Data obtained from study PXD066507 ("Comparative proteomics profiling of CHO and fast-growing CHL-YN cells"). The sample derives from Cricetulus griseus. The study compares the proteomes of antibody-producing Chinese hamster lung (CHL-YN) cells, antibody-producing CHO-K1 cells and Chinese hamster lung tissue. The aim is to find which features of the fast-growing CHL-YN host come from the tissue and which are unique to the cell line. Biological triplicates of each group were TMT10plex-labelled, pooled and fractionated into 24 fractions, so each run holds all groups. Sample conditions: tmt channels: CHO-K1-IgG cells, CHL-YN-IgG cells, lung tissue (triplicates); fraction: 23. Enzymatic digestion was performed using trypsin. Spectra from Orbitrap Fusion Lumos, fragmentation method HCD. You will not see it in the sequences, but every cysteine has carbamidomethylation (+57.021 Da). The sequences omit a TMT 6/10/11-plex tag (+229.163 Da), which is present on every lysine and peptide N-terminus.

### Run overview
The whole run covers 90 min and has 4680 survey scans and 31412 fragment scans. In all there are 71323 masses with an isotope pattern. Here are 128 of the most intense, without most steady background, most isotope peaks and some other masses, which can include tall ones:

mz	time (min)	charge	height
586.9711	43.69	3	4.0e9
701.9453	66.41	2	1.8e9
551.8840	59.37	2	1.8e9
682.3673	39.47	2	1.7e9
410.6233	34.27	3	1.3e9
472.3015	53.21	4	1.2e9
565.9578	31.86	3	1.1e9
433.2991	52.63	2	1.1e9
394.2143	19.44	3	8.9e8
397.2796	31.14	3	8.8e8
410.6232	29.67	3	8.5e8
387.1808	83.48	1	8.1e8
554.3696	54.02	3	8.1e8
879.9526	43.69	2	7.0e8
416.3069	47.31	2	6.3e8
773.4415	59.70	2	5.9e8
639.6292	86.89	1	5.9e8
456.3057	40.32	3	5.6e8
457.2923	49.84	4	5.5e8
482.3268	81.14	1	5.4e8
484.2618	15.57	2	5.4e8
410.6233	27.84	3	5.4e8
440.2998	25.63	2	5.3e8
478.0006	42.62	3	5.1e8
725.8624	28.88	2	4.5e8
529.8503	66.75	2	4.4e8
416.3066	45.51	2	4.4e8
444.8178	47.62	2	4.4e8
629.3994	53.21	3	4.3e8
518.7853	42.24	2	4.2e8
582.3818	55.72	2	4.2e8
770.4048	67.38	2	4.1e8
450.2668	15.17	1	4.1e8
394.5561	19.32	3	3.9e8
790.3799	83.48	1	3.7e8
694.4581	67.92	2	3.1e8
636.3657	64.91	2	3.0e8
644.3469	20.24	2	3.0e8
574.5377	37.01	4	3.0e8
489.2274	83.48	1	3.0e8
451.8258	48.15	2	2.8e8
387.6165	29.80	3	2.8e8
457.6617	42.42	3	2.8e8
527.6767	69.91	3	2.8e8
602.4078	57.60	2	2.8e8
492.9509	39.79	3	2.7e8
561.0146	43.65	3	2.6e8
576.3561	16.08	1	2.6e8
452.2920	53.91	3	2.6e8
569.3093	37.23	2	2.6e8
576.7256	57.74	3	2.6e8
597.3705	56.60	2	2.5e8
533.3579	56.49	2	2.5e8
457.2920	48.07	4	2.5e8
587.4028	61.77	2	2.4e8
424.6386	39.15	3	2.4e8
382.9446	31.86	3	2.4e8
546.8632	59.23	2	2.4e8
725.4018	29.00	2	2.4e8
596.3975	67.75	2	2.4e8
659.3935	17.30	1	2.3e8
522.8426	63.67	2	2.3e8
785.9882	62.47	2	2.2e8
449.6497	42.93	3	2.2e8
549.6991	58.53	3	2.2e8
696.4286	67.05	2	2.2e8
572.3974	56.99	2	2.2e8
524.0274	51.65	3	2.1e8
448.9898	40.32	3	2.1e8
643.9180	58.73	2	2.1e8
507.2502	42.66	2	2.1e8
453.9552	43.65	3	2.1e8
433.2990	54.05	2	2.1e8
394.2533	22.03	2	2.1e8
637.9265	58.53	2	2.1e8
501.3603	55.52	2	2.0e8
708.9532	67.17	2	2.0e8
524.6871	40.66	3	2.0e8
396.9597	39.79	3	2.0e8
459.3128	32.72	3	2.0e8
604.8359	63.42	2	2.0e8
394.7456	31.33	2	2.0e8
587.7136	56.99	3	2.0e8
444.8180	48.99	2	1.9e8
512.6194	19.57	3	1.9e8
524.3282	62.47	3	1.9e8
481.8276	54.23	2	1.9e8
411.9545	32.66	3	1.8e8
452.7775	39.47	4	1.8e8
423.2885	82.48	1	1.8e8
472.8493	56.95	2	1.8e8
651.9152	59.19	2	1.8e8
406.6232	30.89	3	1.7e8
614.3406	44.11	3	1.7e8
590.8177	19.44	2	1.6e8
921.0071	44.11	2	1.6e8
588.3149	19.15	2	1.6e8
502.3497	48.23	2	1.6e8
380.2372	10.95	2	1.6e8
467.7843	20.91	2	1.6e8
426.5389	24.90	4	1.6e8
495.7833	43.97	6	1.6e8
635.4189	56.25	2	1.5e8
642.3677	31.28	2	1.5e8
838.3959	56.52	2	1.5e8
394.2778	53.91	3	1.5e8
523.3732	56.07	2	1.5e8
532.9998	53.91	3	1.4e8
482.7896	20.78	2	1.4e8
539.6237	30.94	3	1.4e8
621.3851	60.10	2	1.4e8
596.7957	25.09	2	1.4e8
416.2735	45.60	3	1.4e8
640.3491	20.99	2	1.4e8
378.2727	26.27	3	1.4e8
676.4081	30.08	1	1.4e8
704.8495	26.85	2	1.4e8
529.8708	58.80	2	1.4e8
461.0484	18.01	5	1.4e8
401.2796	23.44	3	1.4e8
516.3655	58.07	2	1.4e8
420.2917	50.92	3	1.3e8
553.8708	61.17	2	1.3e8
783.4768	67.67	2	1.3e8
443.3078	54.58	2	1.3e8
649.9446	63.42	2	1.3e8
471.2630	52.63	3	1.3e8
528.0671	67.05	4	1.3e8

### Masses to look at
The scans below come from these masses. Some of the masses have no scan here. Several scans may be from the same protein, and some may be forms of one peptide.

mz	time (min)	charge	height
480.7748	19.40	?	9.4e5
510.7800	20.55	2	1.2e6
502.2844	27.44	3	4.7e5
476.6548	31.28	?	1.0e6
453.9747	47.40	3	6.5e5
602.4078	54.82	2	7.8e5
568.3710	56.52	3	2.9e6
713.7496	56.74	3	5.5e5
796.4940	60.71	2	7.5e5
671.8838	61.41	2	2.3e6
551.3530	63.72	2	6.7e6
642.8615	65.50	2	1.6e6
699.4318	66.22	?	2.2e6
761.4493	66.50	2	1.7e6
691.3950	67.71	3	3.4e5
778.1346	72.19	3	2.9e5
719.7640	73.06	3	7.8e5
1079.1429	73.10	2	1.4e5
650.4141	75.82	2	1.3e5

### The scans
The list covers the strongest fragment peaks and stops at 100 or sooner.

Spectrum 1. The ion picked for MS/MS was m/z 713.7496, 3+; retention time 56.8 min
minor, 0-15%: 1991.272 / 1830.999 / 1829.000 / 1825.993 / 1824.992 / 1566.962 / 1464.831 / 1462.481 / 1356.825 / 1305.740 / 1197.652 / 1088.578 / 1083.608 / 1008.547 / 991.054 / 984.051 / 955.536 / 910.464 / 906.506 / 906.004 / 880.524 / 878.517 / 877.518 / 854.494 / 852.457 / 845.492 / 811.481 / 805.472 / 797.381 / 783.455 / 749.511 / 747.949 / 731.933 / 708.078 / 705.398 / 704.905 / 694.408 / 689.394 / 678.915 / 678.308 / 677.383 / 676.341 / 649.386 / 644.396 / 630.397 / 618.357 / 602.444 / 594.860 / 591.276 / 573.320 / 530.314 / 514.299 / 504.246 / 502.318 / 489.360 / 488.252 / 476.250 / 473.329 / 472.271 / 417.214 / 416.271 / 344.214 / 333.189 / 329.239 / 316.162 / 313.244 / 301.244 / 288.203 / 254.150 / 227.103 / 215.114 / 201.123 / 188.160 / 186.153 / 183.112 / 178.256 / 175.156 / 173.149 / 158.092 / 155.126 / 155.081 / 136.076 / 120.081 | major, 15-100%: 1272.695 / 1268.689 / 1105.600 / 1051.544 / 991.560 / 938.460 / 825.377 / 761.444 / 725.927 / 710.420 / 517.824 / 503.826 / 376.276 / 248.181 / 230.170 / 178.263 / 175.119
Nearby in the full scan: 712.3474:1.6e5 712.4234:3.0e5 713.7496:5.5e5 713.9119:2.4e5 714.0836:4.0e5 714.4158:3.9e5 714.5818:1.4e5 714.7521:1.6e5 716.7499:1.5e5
Peak identities: y1 at 175.119, y3 at 333.189, y6 at 618.357, y7 at 689.394, y8 at 852.457, y10 at 1008.547, y11 at 1105.600, y12^2 at 731.933, y13^2 at 805.472, y15^2 at 906.004, b1 at 329.239, b2 at 416.271, b3 at 530.314, b4 at 677.383, b5^2 at 517.824, b7^2 at 594.860, b8^2 at 644.396, b9^2 at 725.927, b10^2 at 761.444, b12^2 at 854.494, y1-NH3 at 158.092, y2-NH3 at 215.114, y3-NH3 at 316.162, y11-NH3 at 1088.578, b12-H2O^2 at 845.492, a1 at 301.244, a3 at 502.318, a4 at 649.386, parent-NH3^3 at 708.078, internal-PGV at 254.150, internal-PGVY at 417.214, internal-PGVYA at 488.252, immonium F at 120.081, immonium Y at 136.076, tag ion at 230.170, y15^2+i at 906.506
Suggested sequence: VSNFKPGVYAVSVTGR (99%)
From: Transcription elongation factor SPT4 (Supt4h1, G3HJ77)

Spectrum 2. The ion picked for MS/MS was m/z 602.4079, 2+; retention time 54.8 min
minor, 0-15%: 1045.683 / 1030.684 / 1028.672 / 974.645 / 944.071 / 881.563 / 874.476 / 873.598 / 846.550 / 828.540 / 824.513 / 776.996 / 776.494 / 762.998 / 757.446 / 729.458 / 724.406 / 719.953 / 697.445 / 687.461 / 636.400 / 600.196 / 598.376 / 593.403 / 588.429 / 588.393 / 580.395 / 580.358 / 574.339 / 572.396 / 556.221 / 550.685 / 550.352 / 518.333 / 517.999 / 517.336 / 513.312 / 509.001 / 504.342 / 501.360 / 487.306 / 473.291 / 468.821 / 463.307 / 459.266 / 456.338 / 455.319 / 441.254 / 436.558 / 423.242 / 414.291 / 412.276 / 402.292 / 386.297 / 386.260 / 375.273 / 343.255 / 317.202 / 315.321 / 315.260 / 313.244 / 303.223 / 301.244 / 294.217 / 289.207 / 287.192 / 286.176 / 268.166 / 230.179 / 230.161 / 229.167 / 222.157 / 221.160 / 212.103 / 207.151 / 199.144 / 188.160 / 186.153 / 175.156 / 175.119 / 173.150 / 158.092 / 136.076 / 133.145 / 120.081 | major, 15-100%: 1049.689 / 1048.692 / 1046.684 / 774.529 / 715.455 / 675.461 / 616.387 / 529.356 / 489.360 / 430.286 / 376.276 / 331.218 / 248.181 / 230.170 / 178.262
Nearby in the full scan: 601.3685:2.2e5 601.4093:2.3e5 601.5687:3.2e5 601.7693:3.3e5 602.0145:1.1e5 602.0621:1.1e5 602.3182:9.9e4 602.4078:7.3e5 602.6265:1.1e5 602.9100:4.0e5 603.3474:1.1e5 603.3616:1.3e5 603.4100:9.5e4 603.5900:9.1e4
Peak identities: y1 at 376.276, y2 at 489.360, y3 at 588.429, y4 at 675.461, y5 at 774.529, y6 at 873.598, b1 at 331.218, b2 at 430.286, b3 at 529.356, b4 at 616.387, b5 at 715.455, b6 at 828.540, b2-H2O at 412.276, b4-H2O at 598.376, b5-H2O at 697.445, a1 at 303.223, a2 at 402.292, a3 at 501.360, a4 at 588.393, a5 at 687.461, parent-H2O^2 at 593.403, internal-VV at 199.144, internal-VVS-H2O at 268.166, internal-VVS at 286.176, tag ion at 230.170
Suggested sequence: TVVSVLK (98%)
From: Polypeptide N-acetylgalactosaminyltransferase (Galnt2, A0A8C2LYS8)

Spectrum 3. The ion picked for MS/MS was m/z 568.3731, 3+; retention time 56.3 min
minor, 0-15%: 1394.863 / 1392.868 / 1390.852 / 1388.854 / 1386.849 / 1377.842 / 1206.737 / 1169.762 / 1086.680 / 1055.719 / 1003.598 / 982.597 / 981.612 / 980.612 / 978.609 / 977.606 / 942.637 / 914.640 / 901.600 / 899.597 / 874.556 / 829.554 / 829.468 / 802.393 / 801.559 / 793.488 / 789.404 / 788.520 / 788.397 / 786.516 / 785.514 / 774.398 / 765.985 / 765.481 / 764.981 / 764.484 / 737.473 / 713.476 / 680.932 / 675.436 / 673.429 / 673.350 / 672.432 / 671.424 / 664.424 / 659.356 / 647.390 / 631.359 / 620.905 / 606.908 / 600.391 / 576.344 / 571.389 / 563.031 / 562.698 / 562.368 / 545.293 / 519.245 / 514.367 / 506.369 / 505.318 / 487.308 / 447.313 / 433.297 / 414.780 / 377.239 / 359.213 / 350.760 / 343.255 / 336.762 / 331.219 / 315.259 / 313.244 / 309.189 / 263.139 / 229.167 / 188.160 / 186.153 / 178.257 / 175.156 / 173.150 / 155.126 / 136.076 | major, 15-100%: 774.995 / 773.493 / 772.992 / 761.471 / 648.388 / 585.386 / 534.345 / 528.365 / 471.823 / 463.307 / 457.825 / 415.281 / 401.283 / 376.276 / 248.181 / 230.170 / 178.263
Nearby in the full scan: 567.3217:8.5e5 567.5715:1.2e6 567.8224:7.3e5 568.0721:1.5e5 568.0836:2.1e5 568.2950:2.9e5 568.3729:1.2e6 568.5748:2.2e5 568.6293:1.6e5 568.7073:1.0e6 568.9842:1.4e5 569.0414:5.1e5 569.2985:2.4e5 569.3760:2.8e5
Peak identities: y1 at 376.276, y2 at 463.307, y3 at 534.345, y4 at 648.388, y5 at 761.471, y6 at 874.556, y7 at 1003.598, y8^2 at 680.932, b1 at 343.255, b2^2 at 350.760, b3 at 829.554, b3^2 at 415.281, b4 at 942.637, b4^2 at 471.823, b5 at 1055.719, b5^2 at 528.365, b6 at 1169.762, b6^2 at 585.386, b7^2 at 620.905, b8^2 at 664.424, y4-NH3 at 631.359, a1 at 315.259, a3 at 801.559, a4 at 914.640, parent-H2O^3 at 562.368, parent-NH3^3 at 562.698, internal-KE at 487.308, internal-KEI at 600.391, internal-KEII at 713.476, tag ion at 230.170, parent-NH3^3+i at 563.031
Suggested sequence: IKEIINASK (99%)
From: DNA-directed RNA polymerase subunit (Polr3a, A0A9J7EXD5)

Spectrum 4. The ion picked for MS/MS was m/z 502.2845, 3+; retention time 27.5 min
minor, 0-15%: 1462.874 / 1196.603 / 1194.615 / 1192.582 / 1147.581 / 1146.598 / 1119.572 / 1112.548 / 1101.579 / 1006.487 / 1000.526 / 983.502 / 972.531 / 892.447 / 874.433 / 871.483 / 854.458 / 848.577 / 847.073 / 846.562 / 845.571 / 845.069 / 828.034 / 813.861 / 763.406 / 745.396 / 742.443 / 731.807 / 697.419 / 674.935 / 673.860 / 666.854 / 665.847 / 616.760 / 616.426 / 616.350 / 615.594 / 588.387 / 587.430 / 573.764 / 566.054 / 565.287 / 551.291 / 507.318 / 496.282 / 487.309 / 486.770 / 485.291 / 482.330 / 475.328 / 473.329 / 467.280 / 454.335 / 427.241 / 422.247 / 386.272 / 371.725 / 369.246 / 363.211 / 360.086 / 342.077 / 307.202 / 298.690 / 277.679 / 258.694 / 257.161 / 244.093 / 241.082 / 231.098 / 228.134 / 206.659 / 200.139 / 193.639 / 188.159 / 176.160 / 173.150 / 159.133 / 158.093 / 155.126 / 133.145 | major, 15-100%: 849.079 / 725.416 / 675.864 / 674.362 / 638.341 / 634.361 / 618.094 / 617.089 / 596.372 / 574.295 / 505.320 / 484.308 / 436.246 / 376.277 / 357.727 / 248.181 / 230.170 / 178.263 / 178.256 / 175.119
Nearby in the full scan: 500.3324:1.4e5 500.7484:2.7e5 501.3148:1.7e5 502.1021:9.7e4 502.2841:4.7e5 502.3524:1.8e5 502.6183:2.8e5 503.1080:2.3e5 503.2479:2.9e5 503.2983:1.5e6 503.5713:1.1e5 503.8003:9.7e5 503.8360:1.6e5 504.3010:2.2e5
Peak identities: y1 at 376.277, y2 at 505.320, y3 at 634.361, y4 at 763.406, y5 at 892.447, y6 at 1006.487, y7 at 1119.572, b1 at 386.272, b1^2 at 193.639, b3^2 at 307.202, b4 at 742.443, b4^2 at 371.725, b5 at 871.483, b5^2 at 436.246, b6 at 1000.526, b7^2 at 565.287, y2-H2O at 487.309, y3-H2O at 616.350, y4-H2O at 745.396, y5-H2O at 874.433, y7-H2O^2 at 551.291, b2-NH3 at 482.330, b3-NH3 at 596.372, b3-NH3^2 at 298.690, b4-NH3 at 725.416, b4-NH3^2 at 363.211, b5-NH3 at 854.458, b5-H2O^2 at 427.241, b6-NH3 at 983.502, b7-NH3 at 1112.548, a6 at 972.531, parent-H2O^3 at 496.282, tag ion at 230.170
Suggested sequence: RINEEEEK (99%)
From: Protein SREK1IP1 (Srek1ip1, G3HXH9)

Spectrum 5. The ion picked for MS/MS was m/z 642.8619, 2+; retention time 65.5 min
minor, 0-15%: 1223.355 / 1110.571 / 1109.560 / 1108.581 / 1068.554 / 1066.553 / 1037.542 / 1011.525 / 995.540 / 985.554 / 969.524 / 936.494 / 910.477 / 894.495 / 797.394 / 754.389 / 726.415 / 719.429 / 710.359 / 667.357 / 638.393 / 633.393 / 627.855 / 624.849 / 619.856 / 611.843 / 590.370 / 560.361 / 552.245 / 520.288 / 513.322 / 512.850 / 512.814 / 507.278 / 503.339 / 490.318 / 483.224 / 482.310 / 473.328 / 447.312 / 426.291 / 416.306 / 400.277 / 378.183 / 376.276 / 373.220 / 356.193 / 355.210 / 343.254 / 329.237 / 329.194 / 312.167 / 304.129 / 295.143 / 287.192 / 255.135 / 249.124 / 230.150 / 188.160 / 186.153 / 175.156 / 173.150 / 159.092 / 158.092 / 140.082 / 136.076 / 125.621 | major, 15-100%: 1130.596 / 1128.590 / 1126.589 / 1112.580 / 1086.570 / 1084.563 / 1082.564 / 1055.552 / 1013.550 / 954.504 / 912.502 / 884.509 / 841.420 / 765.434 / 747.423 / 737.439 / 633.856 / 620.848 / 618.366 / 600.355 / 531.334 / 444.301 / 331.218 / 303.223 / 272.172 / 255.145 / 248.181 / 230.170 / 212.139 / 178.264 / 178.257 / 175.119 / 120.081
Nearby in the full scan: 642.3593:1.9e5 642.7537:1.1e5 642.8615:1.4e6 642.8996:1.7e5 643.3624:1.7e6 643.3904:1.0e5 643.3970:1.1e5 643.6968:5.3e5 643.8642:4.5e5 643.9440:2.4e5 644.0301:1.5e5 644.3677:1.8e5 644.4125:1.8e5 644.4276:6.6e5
Peak identities: y1 at 175.119, y2 at 272.172, y3 at 373.220, y4 at 520.288, y5 at 667.357, y6 at 754.389, y7 at 841.420, y8 at 954.504, b1 at 331.218, b2 at 444.301, b3 at 531.334, b4 at 618.366, b5 at 765.434, b6 at 912.502, b7 at 1013.550, y1-NH3 at 158.092, y2-NH3 at 255.145, y3-H2O at 355.210, y3-NH3 at 356.193, y8-H2O at 936.494, b2-H2O at 426.291, b3-H2O at 513.322, b4-H2O at 600.355, b5-H2O at 747.423, b6-H2O at 894.495, b7-H2O at 995.540, a1 at 303.223, a2 at 416.306, a3 at 503.339, a4 at 590.370, a5 at 737.439, a6 at 884.509, a7 at 985.554, parent-H2O^2 at 633.856, internal-FT at 249.124, internal-FF at 295.143, internal-SFFT at 483.224, immonium F at 120.081, tag ion at 230.170
Suggested sequence: TLSSFFTPR (99%)
From: DNA ligase (Lig1, A0A8C2LMD6)

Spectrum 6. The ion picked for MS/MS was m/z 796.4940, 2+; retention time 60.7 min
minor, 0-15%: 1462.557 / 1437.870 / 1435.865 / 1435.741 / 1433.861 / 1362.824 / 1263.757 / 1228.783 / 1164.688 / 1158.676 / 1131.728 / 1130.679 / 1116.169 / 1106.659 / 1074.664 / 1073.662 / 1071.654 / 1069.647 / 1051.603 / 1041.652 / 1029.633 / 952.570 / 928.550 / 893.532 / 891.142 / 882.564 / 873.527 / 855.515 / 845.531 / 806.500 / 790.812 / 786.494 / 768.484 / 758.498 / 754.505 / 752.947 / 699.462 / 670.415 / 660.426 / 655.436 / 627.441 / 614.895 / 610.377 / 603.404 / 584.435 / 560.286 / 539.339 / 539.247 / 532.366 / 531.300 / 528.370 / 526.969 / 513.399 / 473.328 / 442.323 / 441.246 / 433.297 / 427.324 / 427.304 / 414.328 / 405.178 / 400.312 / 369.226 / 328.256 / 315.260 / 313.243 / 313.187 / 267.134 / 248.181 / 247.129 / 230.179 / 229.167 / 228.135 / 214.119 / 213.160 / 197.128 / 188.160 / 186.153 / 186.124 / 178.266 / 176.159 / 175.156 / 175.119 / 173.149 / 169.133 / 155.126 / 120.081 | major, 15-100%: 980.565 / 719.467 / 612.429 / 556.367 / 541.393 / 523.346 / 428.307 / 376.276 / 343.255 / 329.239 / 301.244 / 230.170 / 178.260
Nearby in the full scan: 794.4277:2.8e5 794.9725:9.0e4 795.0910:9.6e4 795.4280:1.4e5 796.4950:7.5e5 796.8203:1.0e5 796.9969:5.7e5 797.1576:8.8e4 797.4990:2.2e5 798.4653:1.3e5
Peak identities: y1 at 376.276, y2 at 523.346, y4 at 719.467, y5 at 806.500, y6 at 893.532, y7 at 980.565, y8 at 1051.603, y9 at 1164.688, y10 at 1263.757, b1 at 329.239, b2 at 428.307, b3 at 541.393, b4 at 612.429, b5 at 699.462, b6 at 786.494, b7 at 873.527, b9 at 1069.647, b6-H2O at 768.484, b7-H2O at 855.515, b8-H2O at 952.570, a1 at 301.244, a2 at 400.312, a3 at 513.399, a4 at 584.435, a6 at 758.498, a7 at 845.531, a9 at 1041.652, internal-PV-CO at 169.133, internal-PV at 197.128, internal-VL at 213.160, immonium F at 120.081, tag ion at 230.170
Suggested sequence: VVLASSSPVFK (99%)
From: Kelch-like ECH-associated protein 1 (Keap1, G3H6C2)
Likely interfering peptide: IVNVVQFEPNKGAVGK/3 at m/z 796.16, with y2 at 433.297, b2 at 442.323, y3 at 532.366, b3 at 556.367, y4 at 603.404, b4 at 655.436, y5 at 660.426, b5 at 754.505, b6 at 882.564, b7 at 1029.633, y7 at 1131.728, b8 at 1158.676, y8 at 1228.783

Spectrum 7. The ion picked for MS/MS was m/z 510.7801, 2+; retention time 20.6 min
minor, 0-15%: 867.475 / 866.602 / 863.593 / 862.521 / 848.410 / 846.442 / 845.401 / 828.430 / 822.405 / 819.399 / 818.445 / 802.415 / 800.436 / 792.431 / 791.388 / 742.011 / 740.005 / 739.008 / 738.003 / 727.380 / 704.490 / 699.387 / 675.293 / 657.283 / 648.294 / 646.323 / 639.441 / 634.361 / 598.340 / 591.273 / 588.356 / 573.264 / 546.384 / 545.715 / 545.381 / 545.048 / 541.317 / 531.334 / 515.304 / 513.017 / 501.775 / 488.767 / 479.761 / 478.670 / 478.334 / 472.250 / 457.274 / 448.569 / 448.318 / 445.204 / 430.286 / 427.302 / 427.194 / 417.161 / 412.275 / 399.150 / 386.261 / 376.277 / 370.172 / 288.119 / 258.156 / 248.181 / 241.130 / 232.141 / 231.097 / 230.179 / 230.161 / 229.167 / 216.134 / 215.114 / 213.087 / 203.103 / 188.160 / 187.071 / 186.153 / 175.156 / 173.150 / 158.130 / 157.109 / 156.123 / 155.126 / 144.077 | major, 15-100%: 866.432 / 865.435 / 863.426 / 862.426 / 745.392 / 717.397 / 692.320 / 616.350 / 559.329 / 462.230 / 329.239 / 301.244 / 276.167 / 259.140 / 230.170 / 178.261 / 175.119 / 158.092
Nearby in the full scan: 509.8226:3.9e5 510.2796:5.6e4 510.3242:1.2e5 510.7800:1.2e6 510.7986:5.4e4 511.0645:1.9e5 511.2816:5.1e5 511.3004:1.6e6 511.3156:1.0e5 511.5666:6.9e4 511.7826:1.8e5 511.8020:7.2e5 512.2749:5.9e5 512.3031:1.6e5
Peak identities: y1 at 175.119, y2 at 276.167, y4 at 462.230, y5 at 591.273, y6 at 692.320, b1 at 329.239, b2 at 430.286, b3 at 559.329, b4 at 616.350, b5 at 745.392, b6 at 846.442, y1-H2O at 157.109, y1-NH3 at 158.092, y2-H2O at 258.156, y2-NH3 at 259.140, y4-NH3 at 445.204, y5-H2O at 573.264, y6-NH3 at 675.293, b2-H2O at 412.275, b3-H2O at 541.317, b4-H2O at 598.340, b5-H2O at 727.380, b6-H2O at 828.430, a1 at 301.244, a3 at 531.334, a4 at 588.356, a5 at 717.397, a6 at 818.445, parent-H2O^2 at 501.775, internal-EG at 187.071, internal-TE-CO at 203.103, internal-TE-H2O at 213.087, internal-TE at 231.097, internal-TEG at 288.119, internal-TEGE at 417.161, tag ion at 230.170
Suggested sequence: VTEGETR (98%)
From: Target of EGR1 protein 1 (Toe1, A0A8C2MY50)

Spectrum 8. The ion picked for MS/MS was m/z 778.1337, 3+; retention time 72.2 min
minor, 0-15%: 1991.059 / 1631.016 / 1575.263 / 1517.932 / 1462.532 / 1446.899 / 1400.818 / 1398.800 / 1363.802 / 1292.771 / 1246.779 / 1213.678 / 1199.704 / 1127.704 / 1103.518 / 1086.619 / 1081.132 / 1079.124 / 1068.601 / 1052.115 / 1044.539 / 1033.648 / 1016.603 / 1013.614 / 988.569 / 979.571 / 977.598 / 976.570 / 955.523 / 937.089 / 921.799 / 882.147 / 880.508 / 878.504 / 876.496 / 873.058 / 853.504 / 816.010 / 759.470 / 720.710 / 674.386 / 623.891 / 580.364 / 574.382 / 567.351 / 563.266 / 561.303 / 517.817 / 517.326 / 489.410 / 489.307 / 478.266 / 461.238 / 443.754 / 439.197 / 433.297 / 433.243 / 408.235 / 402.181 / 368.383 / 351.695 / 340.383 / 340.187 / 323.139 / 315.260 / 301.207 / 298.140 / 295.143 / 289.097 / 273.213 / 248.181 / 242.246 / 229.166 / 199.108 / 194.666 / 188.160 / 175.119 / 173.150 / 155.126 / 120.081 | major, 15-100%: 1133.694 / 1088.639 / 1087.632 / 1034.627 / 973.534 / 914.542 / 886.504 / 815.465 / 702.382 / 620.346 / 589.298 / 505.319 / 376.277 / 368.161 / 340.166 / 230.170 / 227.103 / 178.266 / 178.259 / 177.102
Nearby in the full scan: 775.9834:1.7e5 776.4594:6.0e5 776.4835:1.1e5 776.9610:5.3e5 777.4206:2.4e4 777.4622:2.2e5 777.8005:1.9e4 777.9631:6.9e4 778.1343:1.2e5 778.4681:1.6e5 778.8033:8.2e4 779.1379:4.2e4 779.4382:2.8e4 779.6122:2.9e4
Peak identities: y1 at 376.277, y2 at 505.319, y3 at 620.346, y4 at 977.598, y4^2 at 489.307, y5 at 1034.627, y5^2 at 517.817, y6 at 1133.694, y6^2 at 567.351, y7 at 1246.779, y7^2 at 623.891, y9 at 1446.899, y10 at 1517.932, y10^2 at 759.470, y11 at 1631.016, y11^2 at 816.010, y14^2 at 1016.603, b1 at 301.207, b2 at 461.238, b3 at 589.298, b4 at 702.382, b5 at 815.465, b6 at 886.504, b7 at 973.534, b8 at 1086.619, b9 at 1199.704, b13^2 at 914.542, b7-H2O at 955.523, b8-H2O at 1068.601, a1 at 273.213, a2 at 433.243, a3 at 561.303, a4 at 674.386, internal-CQI at 402.181, tag ion at 230.170
Suggested sequence: ACQIIASILVGKDEK (99%)
From: DNA-directed RNA polymerase subunit (Polr3a, A0A9J7EXD5)

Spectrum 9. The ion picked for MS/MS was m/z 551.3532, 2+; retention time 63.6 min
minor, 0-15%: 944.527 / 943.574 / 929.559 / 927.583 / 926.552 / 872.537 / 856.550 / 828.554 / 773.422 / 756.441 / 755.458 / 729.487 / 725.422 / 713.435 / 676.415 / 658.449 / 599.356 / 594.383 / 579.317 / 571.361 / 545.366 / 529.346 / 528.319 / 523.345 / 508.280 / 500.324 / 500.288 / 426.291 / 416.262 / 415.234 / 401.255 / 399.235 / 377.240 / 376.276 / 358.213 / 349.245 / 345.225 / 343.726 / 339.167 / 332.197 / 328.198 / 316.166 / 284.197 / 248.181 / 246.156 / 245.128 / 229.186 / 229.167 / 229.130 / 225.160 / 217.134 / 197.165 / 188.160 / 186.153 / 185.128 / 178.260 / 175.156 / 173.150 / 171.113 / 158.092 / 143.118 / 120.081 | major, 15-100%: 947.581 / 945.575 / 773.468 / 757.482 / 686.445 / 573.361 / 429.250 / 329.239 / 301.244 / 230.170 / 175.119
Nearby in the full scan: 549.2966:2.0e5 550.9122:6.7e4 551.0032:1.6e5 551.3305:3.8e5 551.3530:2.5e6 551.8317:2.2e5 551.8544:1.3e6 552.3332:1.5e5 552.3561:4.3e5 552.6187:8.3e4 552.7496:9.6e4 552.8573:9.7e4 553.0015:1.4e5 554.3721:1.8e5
Peak identities: y1 at 175.119, y2 at 246.156, y3 at 345.225, y4 at 416.262, y5 at 529.346, y6 at 676.415, y7 at 773.468, b1 at 329.239, b2 at 426.291, b3 at 573.361, b4 at 686.445, b5 at 757.482, b6 at 856.550, b7 at 927.583, y1-NH3 at 158.092, y2-NH3 at 229.130, y3-NH3 at 328.198, y4-NH3 at 399.235, y7-NH3 at 756.441, a1 at 301.244, a3 at 545.366, a4 at 658.449, a5 at 729.487, a6 at 828.554, internal-AV-CO at 143.118, internal-AV at 171.113, internal-LA at 185.128, internal-PF-CO at 217.134, internal-PF at 245.128, internal-LAV at 284.197, internal-FLA at 332.197, internal-PFL at 358.213, internal-PFLA at 429.250, internal-PFLAV at 528.319, internal-PFLAVA at 599.356, immonium F at 120.081, tag ion at 230.170
Suggested sequence: VPFLAVAR (99%)
From: DNA ligase (Lig1, A0A8C2LMD6)

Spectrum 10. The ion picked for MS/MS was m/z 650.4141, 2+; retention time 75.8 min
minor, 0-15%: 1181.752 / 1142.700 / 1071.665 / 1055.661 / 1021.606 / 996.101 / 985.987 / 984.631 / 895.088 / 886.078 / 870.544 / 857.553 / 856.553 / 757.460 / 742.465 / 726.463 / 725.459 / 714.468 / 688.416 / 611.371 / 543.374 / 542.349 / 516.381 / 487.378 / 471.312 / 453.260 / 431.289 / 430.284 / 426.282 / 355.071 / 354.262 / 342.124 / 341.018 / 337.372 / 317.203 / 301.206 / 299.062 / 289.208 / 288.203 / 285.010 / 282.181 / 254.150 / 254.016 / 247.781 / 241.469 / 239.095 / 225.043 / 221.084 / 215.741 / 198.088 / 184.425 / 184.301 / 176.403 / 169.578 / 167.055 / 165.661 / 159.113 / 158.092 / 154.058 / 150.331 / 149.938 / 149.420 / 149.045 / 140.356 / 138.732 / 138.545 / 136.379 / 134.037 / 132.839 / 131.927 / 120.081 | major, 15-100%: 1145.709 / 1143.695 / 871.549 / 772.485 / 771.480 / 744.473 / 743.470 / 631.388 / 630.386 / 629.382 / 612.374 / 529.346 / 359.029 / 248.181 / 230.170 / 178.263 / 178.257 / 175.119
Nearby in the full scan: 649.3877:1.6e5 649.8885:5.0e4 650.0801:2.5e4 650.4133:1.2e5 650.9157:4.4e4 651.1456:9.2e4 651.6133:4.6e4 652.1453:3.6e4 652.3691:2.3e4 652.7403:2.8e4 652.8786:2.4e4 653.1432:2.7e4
Peak identities: y1 at 175.119, y5 at 529.346, y7 at 757.460, b1 at 317.203, b2 at 430.284, b3 at 543.374, b5 at 771.480, b6 at 870.544, y1-NH3 at 158.092, a1 at 289.208, tag ion at 230.170
Suggested sequence: SLLLDVLAAR (90%)
From: ATP-binding cassette sub-family G member 3 isoform X2 (LOC100774582, A0A9J7KFJ1)

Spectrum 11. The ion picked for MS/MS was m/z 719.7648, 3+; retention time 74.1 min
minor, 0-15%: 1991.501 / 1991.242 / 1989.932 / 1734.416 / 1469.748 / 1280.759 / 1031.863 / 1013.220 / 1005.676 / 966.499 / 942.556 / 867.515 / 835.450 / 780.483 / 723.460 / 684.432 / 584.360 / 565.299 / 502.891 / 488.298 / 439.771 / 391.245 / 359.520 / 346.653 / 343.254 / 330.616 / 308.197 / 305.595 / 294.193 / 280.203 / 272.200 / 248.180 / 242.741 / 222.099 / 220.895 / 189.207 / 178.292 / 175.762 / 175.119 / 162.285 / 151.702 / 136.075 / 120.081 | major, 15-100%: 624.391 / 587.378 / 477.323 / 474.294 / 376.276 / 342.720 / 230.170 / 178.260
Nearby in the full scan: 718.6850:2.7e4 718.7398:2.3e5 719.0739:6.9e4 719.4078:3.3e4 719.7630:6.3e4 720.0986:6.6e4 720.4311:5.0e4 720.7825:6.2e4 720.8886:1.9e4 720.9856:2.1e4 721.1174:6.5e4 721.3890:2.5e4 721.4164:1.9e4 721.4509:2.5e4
Peak identities: y1 at 376.276, y2 at 477.323, y3 at 624.391, y4 at 723.460, y5 at 780.483, y6 at 867.515, b1 at 343.254, b2 at 474.294, b3 at 587.378, b4 at 684.432, internal-LPP at 308.197, immonium F at 120.081, tag ion at 230.170
Suggested sequence: LMLPPPPLTTSGVFTK (99%)
From: DNA ligase (Lig1, A0A8C2LMD6)

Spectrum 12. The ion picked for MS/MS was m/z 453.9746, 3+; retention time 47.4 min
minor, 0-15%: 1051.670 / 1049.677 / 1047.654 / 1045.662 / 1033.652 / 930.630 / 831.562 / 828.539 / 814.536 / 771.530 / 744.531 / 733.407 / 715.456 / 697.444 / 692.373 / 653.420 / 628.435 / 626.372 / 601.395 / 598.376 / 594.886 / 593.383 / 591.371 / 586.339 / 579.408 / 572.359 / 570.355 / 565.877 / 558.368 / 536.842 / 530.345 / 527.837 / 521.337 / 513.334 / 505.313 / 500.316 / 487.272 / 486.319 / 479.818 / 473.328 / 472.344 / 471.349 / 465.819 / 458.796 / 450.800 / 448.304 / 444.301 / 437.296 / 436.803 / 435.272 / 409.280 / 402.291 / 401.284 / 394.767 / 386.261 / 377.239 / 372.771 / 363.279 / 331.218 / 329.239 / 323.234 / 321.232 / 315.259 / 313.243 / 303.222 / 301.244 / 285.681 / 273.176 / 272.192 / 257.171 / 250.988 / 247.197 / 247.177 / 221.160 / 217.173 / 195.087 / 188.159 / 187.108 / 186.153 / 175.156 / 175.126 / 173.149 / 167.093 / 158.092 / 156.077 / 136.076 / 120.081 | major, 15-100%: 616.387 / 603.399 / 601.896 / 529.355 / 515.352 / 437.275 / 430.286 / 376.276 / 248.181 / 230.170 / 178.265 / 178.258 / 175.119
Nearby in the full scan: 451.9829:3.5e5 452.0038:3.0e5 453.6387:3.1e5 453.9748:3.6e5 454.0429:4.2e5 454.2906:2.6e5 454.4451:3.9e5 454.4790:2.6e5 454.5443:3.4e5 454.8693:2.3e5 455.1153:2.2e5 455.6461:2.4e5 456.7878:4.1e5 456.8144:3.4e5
Relative to scan 2, the neutral mass is about 156.10 Da heavier. Shared peaks include that scan's b1, b2, b3, b4, b5 and b6. Moved by the same mass: scan 2's y3 to 744.531 (y4 here), y4 to 831.562 (y5 here), y5 to 930.630 (y6 here).
Peak identities: y1 at 175.119, y3^2 at 323.234, y4 at 744.531, y4^2 at 372.771, y5 at 831.562, y6 at 930.630, y6^2 at 465.819, y7^2 at 515.352, b1 at 331.218, b2 at 430.286, b3 at 529.355, b4 at 616.387, b5 at 715.456, b6 at 828.539, y1-NH3 at 158.092, y3-NH3 at 628.435, y5-NH3 at 814.536, b4-H2O at 598.376, b5-H2O at 697.444, a1 at 303.222, a2 at 402.291, tag ion at 230.170
Suggested sequence: TVVSVLKR (99%)
From: Polypeptide N-acetylgalactosaminyltransferase (Galnt2, A0A8C2LYS8)

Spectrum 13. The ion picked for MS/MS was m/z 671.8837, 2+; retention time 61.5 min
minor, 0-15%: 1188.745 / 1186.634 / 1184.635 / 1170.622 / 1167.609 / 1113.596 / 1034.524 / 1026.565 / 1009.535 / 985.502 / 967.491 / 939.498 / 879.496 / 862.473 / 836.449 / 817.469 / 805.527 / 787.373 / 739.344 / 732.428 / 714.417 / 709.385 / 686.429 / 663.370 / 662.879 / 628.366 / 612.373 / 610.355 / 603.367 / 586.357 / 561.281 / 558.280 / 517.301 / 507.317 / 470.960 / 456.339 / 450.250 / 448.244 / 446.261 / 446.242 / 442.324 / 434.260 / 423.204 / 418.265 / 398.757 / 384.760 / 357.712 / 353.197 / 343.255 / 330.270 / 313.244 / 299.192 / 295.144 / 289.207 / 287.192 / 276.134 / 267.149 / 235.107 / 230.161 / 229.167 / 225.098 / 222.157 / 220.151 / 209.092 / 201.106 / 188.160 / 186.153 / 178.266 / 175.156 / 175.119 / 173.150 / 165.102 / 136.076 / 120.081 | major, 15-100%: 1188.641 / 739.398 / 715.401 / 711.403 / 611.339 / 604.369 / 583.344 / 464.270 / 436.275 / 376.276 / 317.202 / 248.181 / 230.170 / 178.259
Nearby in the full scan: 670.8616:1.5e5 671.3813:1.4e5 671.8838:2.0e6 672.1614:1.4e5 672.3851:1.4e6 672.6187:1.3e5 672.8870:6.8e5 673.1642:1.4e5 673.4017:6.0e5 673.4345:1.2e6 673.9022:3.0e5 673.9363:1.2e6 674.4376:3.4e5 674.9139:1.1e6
Peak identities: y1 at 376.276, y2 at 507.317, y3 at 604.369, y4 at 732.428, y5 at 879.496, y6 at 1026.565, b1 at 317.202, b2 at 464.270, b3 at 611.339, b4 at 739.398, b5 at 836.449, b6 at 967.491, y3-H2O at 586.357, y4-H2O at 714.417, y4-NH3 at 715.401, y5-NH3 at 862.473, y6-NH3 at 1009.535, b2-H2O at 446.261, a1 at 289.207, a2 at 436.275, a3 at 583.344, a4 at 711.403, a6 at 939.498, parent-H2O^2 at 662.879, parent-NH3^2 at 663.370, internal-FF-CO at 267.149, internal-FQ at 276.134, internal-FF at 295.144, internal-FFQ at 423.204, immonium F at 120.081, tag ion at 230.170
Suggested sequence: SFFQPMK (99%)
From: DNA ligase (Lig1, A0A8C2LMD6)

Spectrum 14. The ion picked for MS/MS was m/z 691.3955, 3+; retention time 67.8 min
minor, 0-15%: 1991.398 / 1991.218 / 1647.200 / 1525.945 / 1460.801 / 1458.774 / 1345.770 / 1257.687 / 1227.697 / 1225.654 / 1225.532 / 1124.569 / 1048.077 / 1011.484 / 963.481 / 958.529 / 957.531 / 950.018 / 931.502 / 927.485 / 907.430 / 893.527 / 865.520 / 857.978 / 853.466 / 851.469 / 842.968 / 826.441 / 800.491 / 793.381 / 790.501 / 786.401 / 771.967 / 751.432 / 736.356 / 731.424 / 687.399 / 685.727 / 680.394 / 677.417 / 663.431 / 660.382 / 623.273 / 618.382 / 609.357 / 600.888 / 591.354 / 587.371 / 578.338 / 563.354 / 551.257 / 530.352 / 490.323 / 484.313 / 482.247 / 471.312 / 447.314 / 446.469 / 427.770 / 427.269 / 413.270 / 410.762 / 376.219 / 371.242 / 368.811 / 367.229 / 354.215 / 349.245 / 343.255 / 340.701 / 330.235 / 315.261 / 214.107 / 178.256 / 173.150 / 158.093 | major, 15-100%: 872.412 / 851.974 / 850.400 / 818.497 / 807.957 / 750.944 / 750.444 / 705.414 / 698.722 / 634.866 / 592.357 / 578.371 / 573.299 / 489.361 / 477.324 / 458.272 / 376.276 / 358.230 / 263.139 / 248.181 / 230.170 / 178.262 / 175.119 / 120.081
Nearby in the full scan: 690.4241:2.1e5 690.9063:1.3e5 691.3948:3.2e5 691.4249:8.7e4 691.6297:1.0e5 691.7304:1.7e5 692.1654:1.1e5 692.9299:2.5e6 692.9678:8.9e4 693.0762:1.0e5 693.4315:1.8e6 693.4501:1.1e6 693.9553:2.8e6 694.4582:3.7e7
Peak identities: y1 at 175.119, y3 at 371.242, y4 at 458.272, y5 at 573.299, y8 at 872.412, y15^2 at 857.978, b1 at 358.230, b2 at 471.312, b3 at 618.382, b4 at 705.414, b5 at 818.497, b8^2 at 600.888, b11^2 at 750.444, b12^2 at 807.957, b13^2 at 851.469, y1-NH3 at 158.093, y3-NH3 at 354.215, y9-NH3 at 1011.484, y10-NH3 at 1124.569, b4-H2O at 687.399, b5-H2O at 800.491, a1 at 330.235, a4 at 677.417, a5 at 790.501, parent-NH3^3 at 685.727, immonium F at 120.081, tag ion at 230.170, b11^2+i at 750.944
Suggested sequence: QIFSIILRPSDDSPVR (99%)
From: DNA-directed RNA polymerase subunit (Polr3a, A0A9J7EXD5)

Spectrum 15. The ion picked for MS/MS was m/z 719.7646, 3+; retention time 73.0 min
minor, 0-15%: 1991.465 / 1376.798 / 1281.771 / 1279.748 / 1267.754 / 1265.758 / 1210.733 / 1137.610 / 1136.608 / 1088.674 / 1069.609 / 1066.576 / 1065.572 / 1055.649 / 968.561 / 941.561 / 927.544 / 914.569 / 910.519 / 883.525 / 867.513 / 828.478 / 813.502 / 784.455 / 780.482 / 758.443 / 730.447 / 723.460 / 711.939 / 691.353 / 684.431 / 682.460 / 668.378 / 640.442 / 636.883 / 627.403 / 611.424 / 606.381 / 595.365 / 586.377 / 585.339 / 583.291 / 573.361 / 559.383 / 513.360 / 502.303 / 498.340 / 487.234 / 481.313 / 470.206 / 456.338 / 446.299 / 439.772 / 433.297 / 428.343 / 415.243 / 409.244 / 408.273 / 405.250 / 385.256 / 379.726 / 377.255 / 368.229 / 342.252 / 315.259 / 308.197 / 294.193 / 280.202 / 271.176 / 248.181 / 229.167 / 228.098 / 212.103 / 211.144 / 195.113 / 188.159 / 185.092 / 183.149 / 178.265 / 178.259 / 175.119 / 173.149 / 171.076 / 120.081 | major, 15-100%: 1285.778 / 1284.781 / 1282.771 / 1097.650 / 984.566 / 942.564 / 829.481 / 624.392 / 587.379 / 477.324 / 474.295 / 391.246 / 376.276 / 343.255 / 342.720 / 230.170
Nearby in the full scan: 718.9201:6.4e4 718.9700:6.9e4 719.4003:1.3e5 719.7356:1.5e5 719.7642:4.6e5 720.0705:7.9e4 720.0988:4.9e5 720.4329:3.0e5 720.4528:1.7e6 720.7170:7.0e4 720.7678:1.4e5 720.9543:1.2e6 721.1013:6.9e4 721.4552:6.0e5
The same precursor as scan 11. The peaks in common include scan 11's b3, b4, y1, y2, y3, y4, y5 and y6.
Peak identities: y1 at 376.276, y2 at 477.324, y3 at 624.392, y4 at 723.460, y5 at 780.482, y6 at 867.513, y7 at 968.561, y8 at 1069.609, y10 at 1279.748, y11 at 1376.798, b1 at 343.255, b2 at 474.295, b3 at 587.379, b4 at 684.431, b8 at 1088.674, y3-H2O at 606.381, a1 at 315.259, a2 at 446.299, a3 at 559.383, internal-LPP at 308.197, internal-LPPP at 405.250, internal-PPLT at 409.244, internal-PPPPL at 502.303, immonium F at 120.081, tag ion at 230.170
Suggested sequence: LMLPPPPLTTSGVFTK (99%)
From: DNA ligase (Lig1, A0A8C2LMD6)
Likely interfering peptide: LIGNMALLPIR/2 at m/z 720.45, with y1 at 175.119, y3 at 385.256, b2 at 456.338, y4 at 498.340, b3 at 513.360, y5 at 611.424, b4 at 627.403, y6 at 682.460, b5 at 758.443, y7 at 813.502, b6 at 829.481, y8 at 927.544, b7 at 942.564, y9 at 984.566, b8 at 1055.649, y10 at 1097.650

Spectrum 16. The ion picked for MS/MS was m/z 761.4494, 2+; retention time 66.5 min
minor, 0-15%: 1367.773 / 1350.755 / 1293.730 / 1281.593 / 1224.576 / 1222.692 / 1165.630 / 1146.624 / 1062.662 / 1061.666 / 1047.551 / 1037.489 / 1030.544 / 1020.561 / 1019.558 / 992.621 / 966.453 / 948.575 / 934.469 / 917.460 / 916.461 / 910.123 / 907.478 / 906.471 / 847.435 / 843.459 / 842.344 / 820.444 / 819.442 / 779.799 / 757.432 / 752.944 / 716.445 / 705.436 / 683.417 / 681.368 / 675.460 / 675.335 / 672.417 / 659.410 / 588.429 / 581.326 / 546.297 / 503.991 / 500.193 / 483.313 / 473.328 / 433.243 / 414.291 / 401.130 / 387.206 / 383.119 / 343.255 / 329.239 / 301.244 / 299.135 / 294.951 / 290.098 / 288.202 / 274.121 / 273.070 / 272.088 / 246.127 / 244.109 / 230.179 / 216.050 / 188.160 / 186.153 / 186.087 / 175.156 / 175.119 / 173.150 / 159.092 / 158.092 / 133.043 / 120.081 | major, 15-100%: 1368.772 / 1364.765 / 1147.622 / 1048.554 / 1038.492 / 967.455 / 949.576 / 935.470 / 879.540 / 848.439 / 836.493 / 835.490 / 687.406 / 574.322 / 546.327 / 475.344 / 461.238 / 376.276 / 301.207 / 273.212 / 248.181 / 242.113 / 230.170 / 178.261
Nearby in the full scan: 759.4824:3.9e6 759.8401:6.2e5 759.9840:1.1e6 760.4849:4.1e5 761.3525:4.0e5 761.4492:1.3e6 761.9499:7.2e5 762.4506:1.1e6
Peak identities: y1 at 376.276, y2 at 475.344, y3 at 588.429, y4 at 675.460, y5 at 835.490, y6 at 948.575, y7 at 1061.666, b1 at 301.207, b2 at 461.238, b3 at 574.322, b4 at 687.406, b5 at 847.435, b6 at 934.469, b7 at 1047.551, b8 at 1146.624, b6-H2O at 916.461, a1 at 273.212, a2 at 433.243, a3 at 546.327, a4 at 659.410, a5 at 819.442, a6 at 906.471, a7 at 1019.558, internal-CLL at 387.206, immonium C(cam) at 133.043, tag ion at 230.170, y5+i at 836.493, y6+i at 949.576
Suggested sequence: ACLLCSLVK (99%)
From: Transcription elongation factor SPT4 (Supt4h1, G3HJ77)

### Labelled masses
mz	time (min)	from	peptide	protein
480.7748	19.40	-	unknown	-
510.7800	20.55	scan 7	VTEGETR	Toe1
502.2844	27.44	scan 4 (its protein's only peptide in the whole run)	RINEEEEK	Srek1ip1 (rests on one peptide)
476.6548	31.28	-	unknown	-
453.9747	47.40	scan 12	TVVSVLKR	Galnt2
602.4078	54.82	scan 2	TVVSVLK	Galnt2
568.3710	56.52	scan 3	IKEIINASK	Polr3a
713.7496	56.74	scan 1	VSNFKPGVYAVSVTGR	Supt4h1
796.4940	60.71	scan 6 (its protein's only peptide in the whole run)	VVLASSSPVFK	Keap1 (rests on one peptide)
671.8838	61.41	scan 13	SFFQPMK	Lig1
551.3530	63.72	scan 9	VPFLAVAR	Lig1
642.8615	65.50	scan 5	TLSSFFTPR	Lig1
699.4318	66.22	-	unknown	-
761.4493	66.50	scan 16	ACLLCSLVK	Supt4h1
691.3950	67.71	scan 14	QIFSIILRPSDDSPVR	Polr3a
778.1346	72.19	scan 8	ACQIIASILVGKDEK	Polr3a
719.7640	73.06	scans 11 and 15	LMLPPPPLTTSGVFTK	Lig1
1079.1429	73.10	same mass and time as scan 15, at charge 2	LMLPPPPLTTSGVFTK	Lig1
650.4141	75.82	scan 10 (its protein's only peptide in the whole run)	SLLLDVLAAR	ATP-binding cassette sub-family G member 3 isoform X2 (A0A9J7KFJ1) (rests on one peptide)

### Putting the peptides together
- Scans 1 and 16: 2 peptides of Transcription elongation factor SPT4 (Supt4h1, G3HJ77). These scans cover residues 15-23 and 77-92 of its 117 residues.
- Scans 2 and 12: 2 peptides of Polypeptide N-acetylgalactosaminyltransferase (Galnt2, A0A8C2LYS8). These scans cover residues 154-161 of its 570 residues.
- Scans 3, 8 and 14: 3 peptides of DNA-directed RNA polymerase subunit (Polr3a, A0A9J7EXD5). These scans cover residues 564-578, 599-614 and 1070-1078 of its 1390 residues.
- Scans 5, 9, 11, 13 and 15: 4 peptides of DNA ligase (Lig1, A0A8C2LMD6). These scans cover residues 23-29, 240-248, 299-306 and 404-419 of its 931 residues.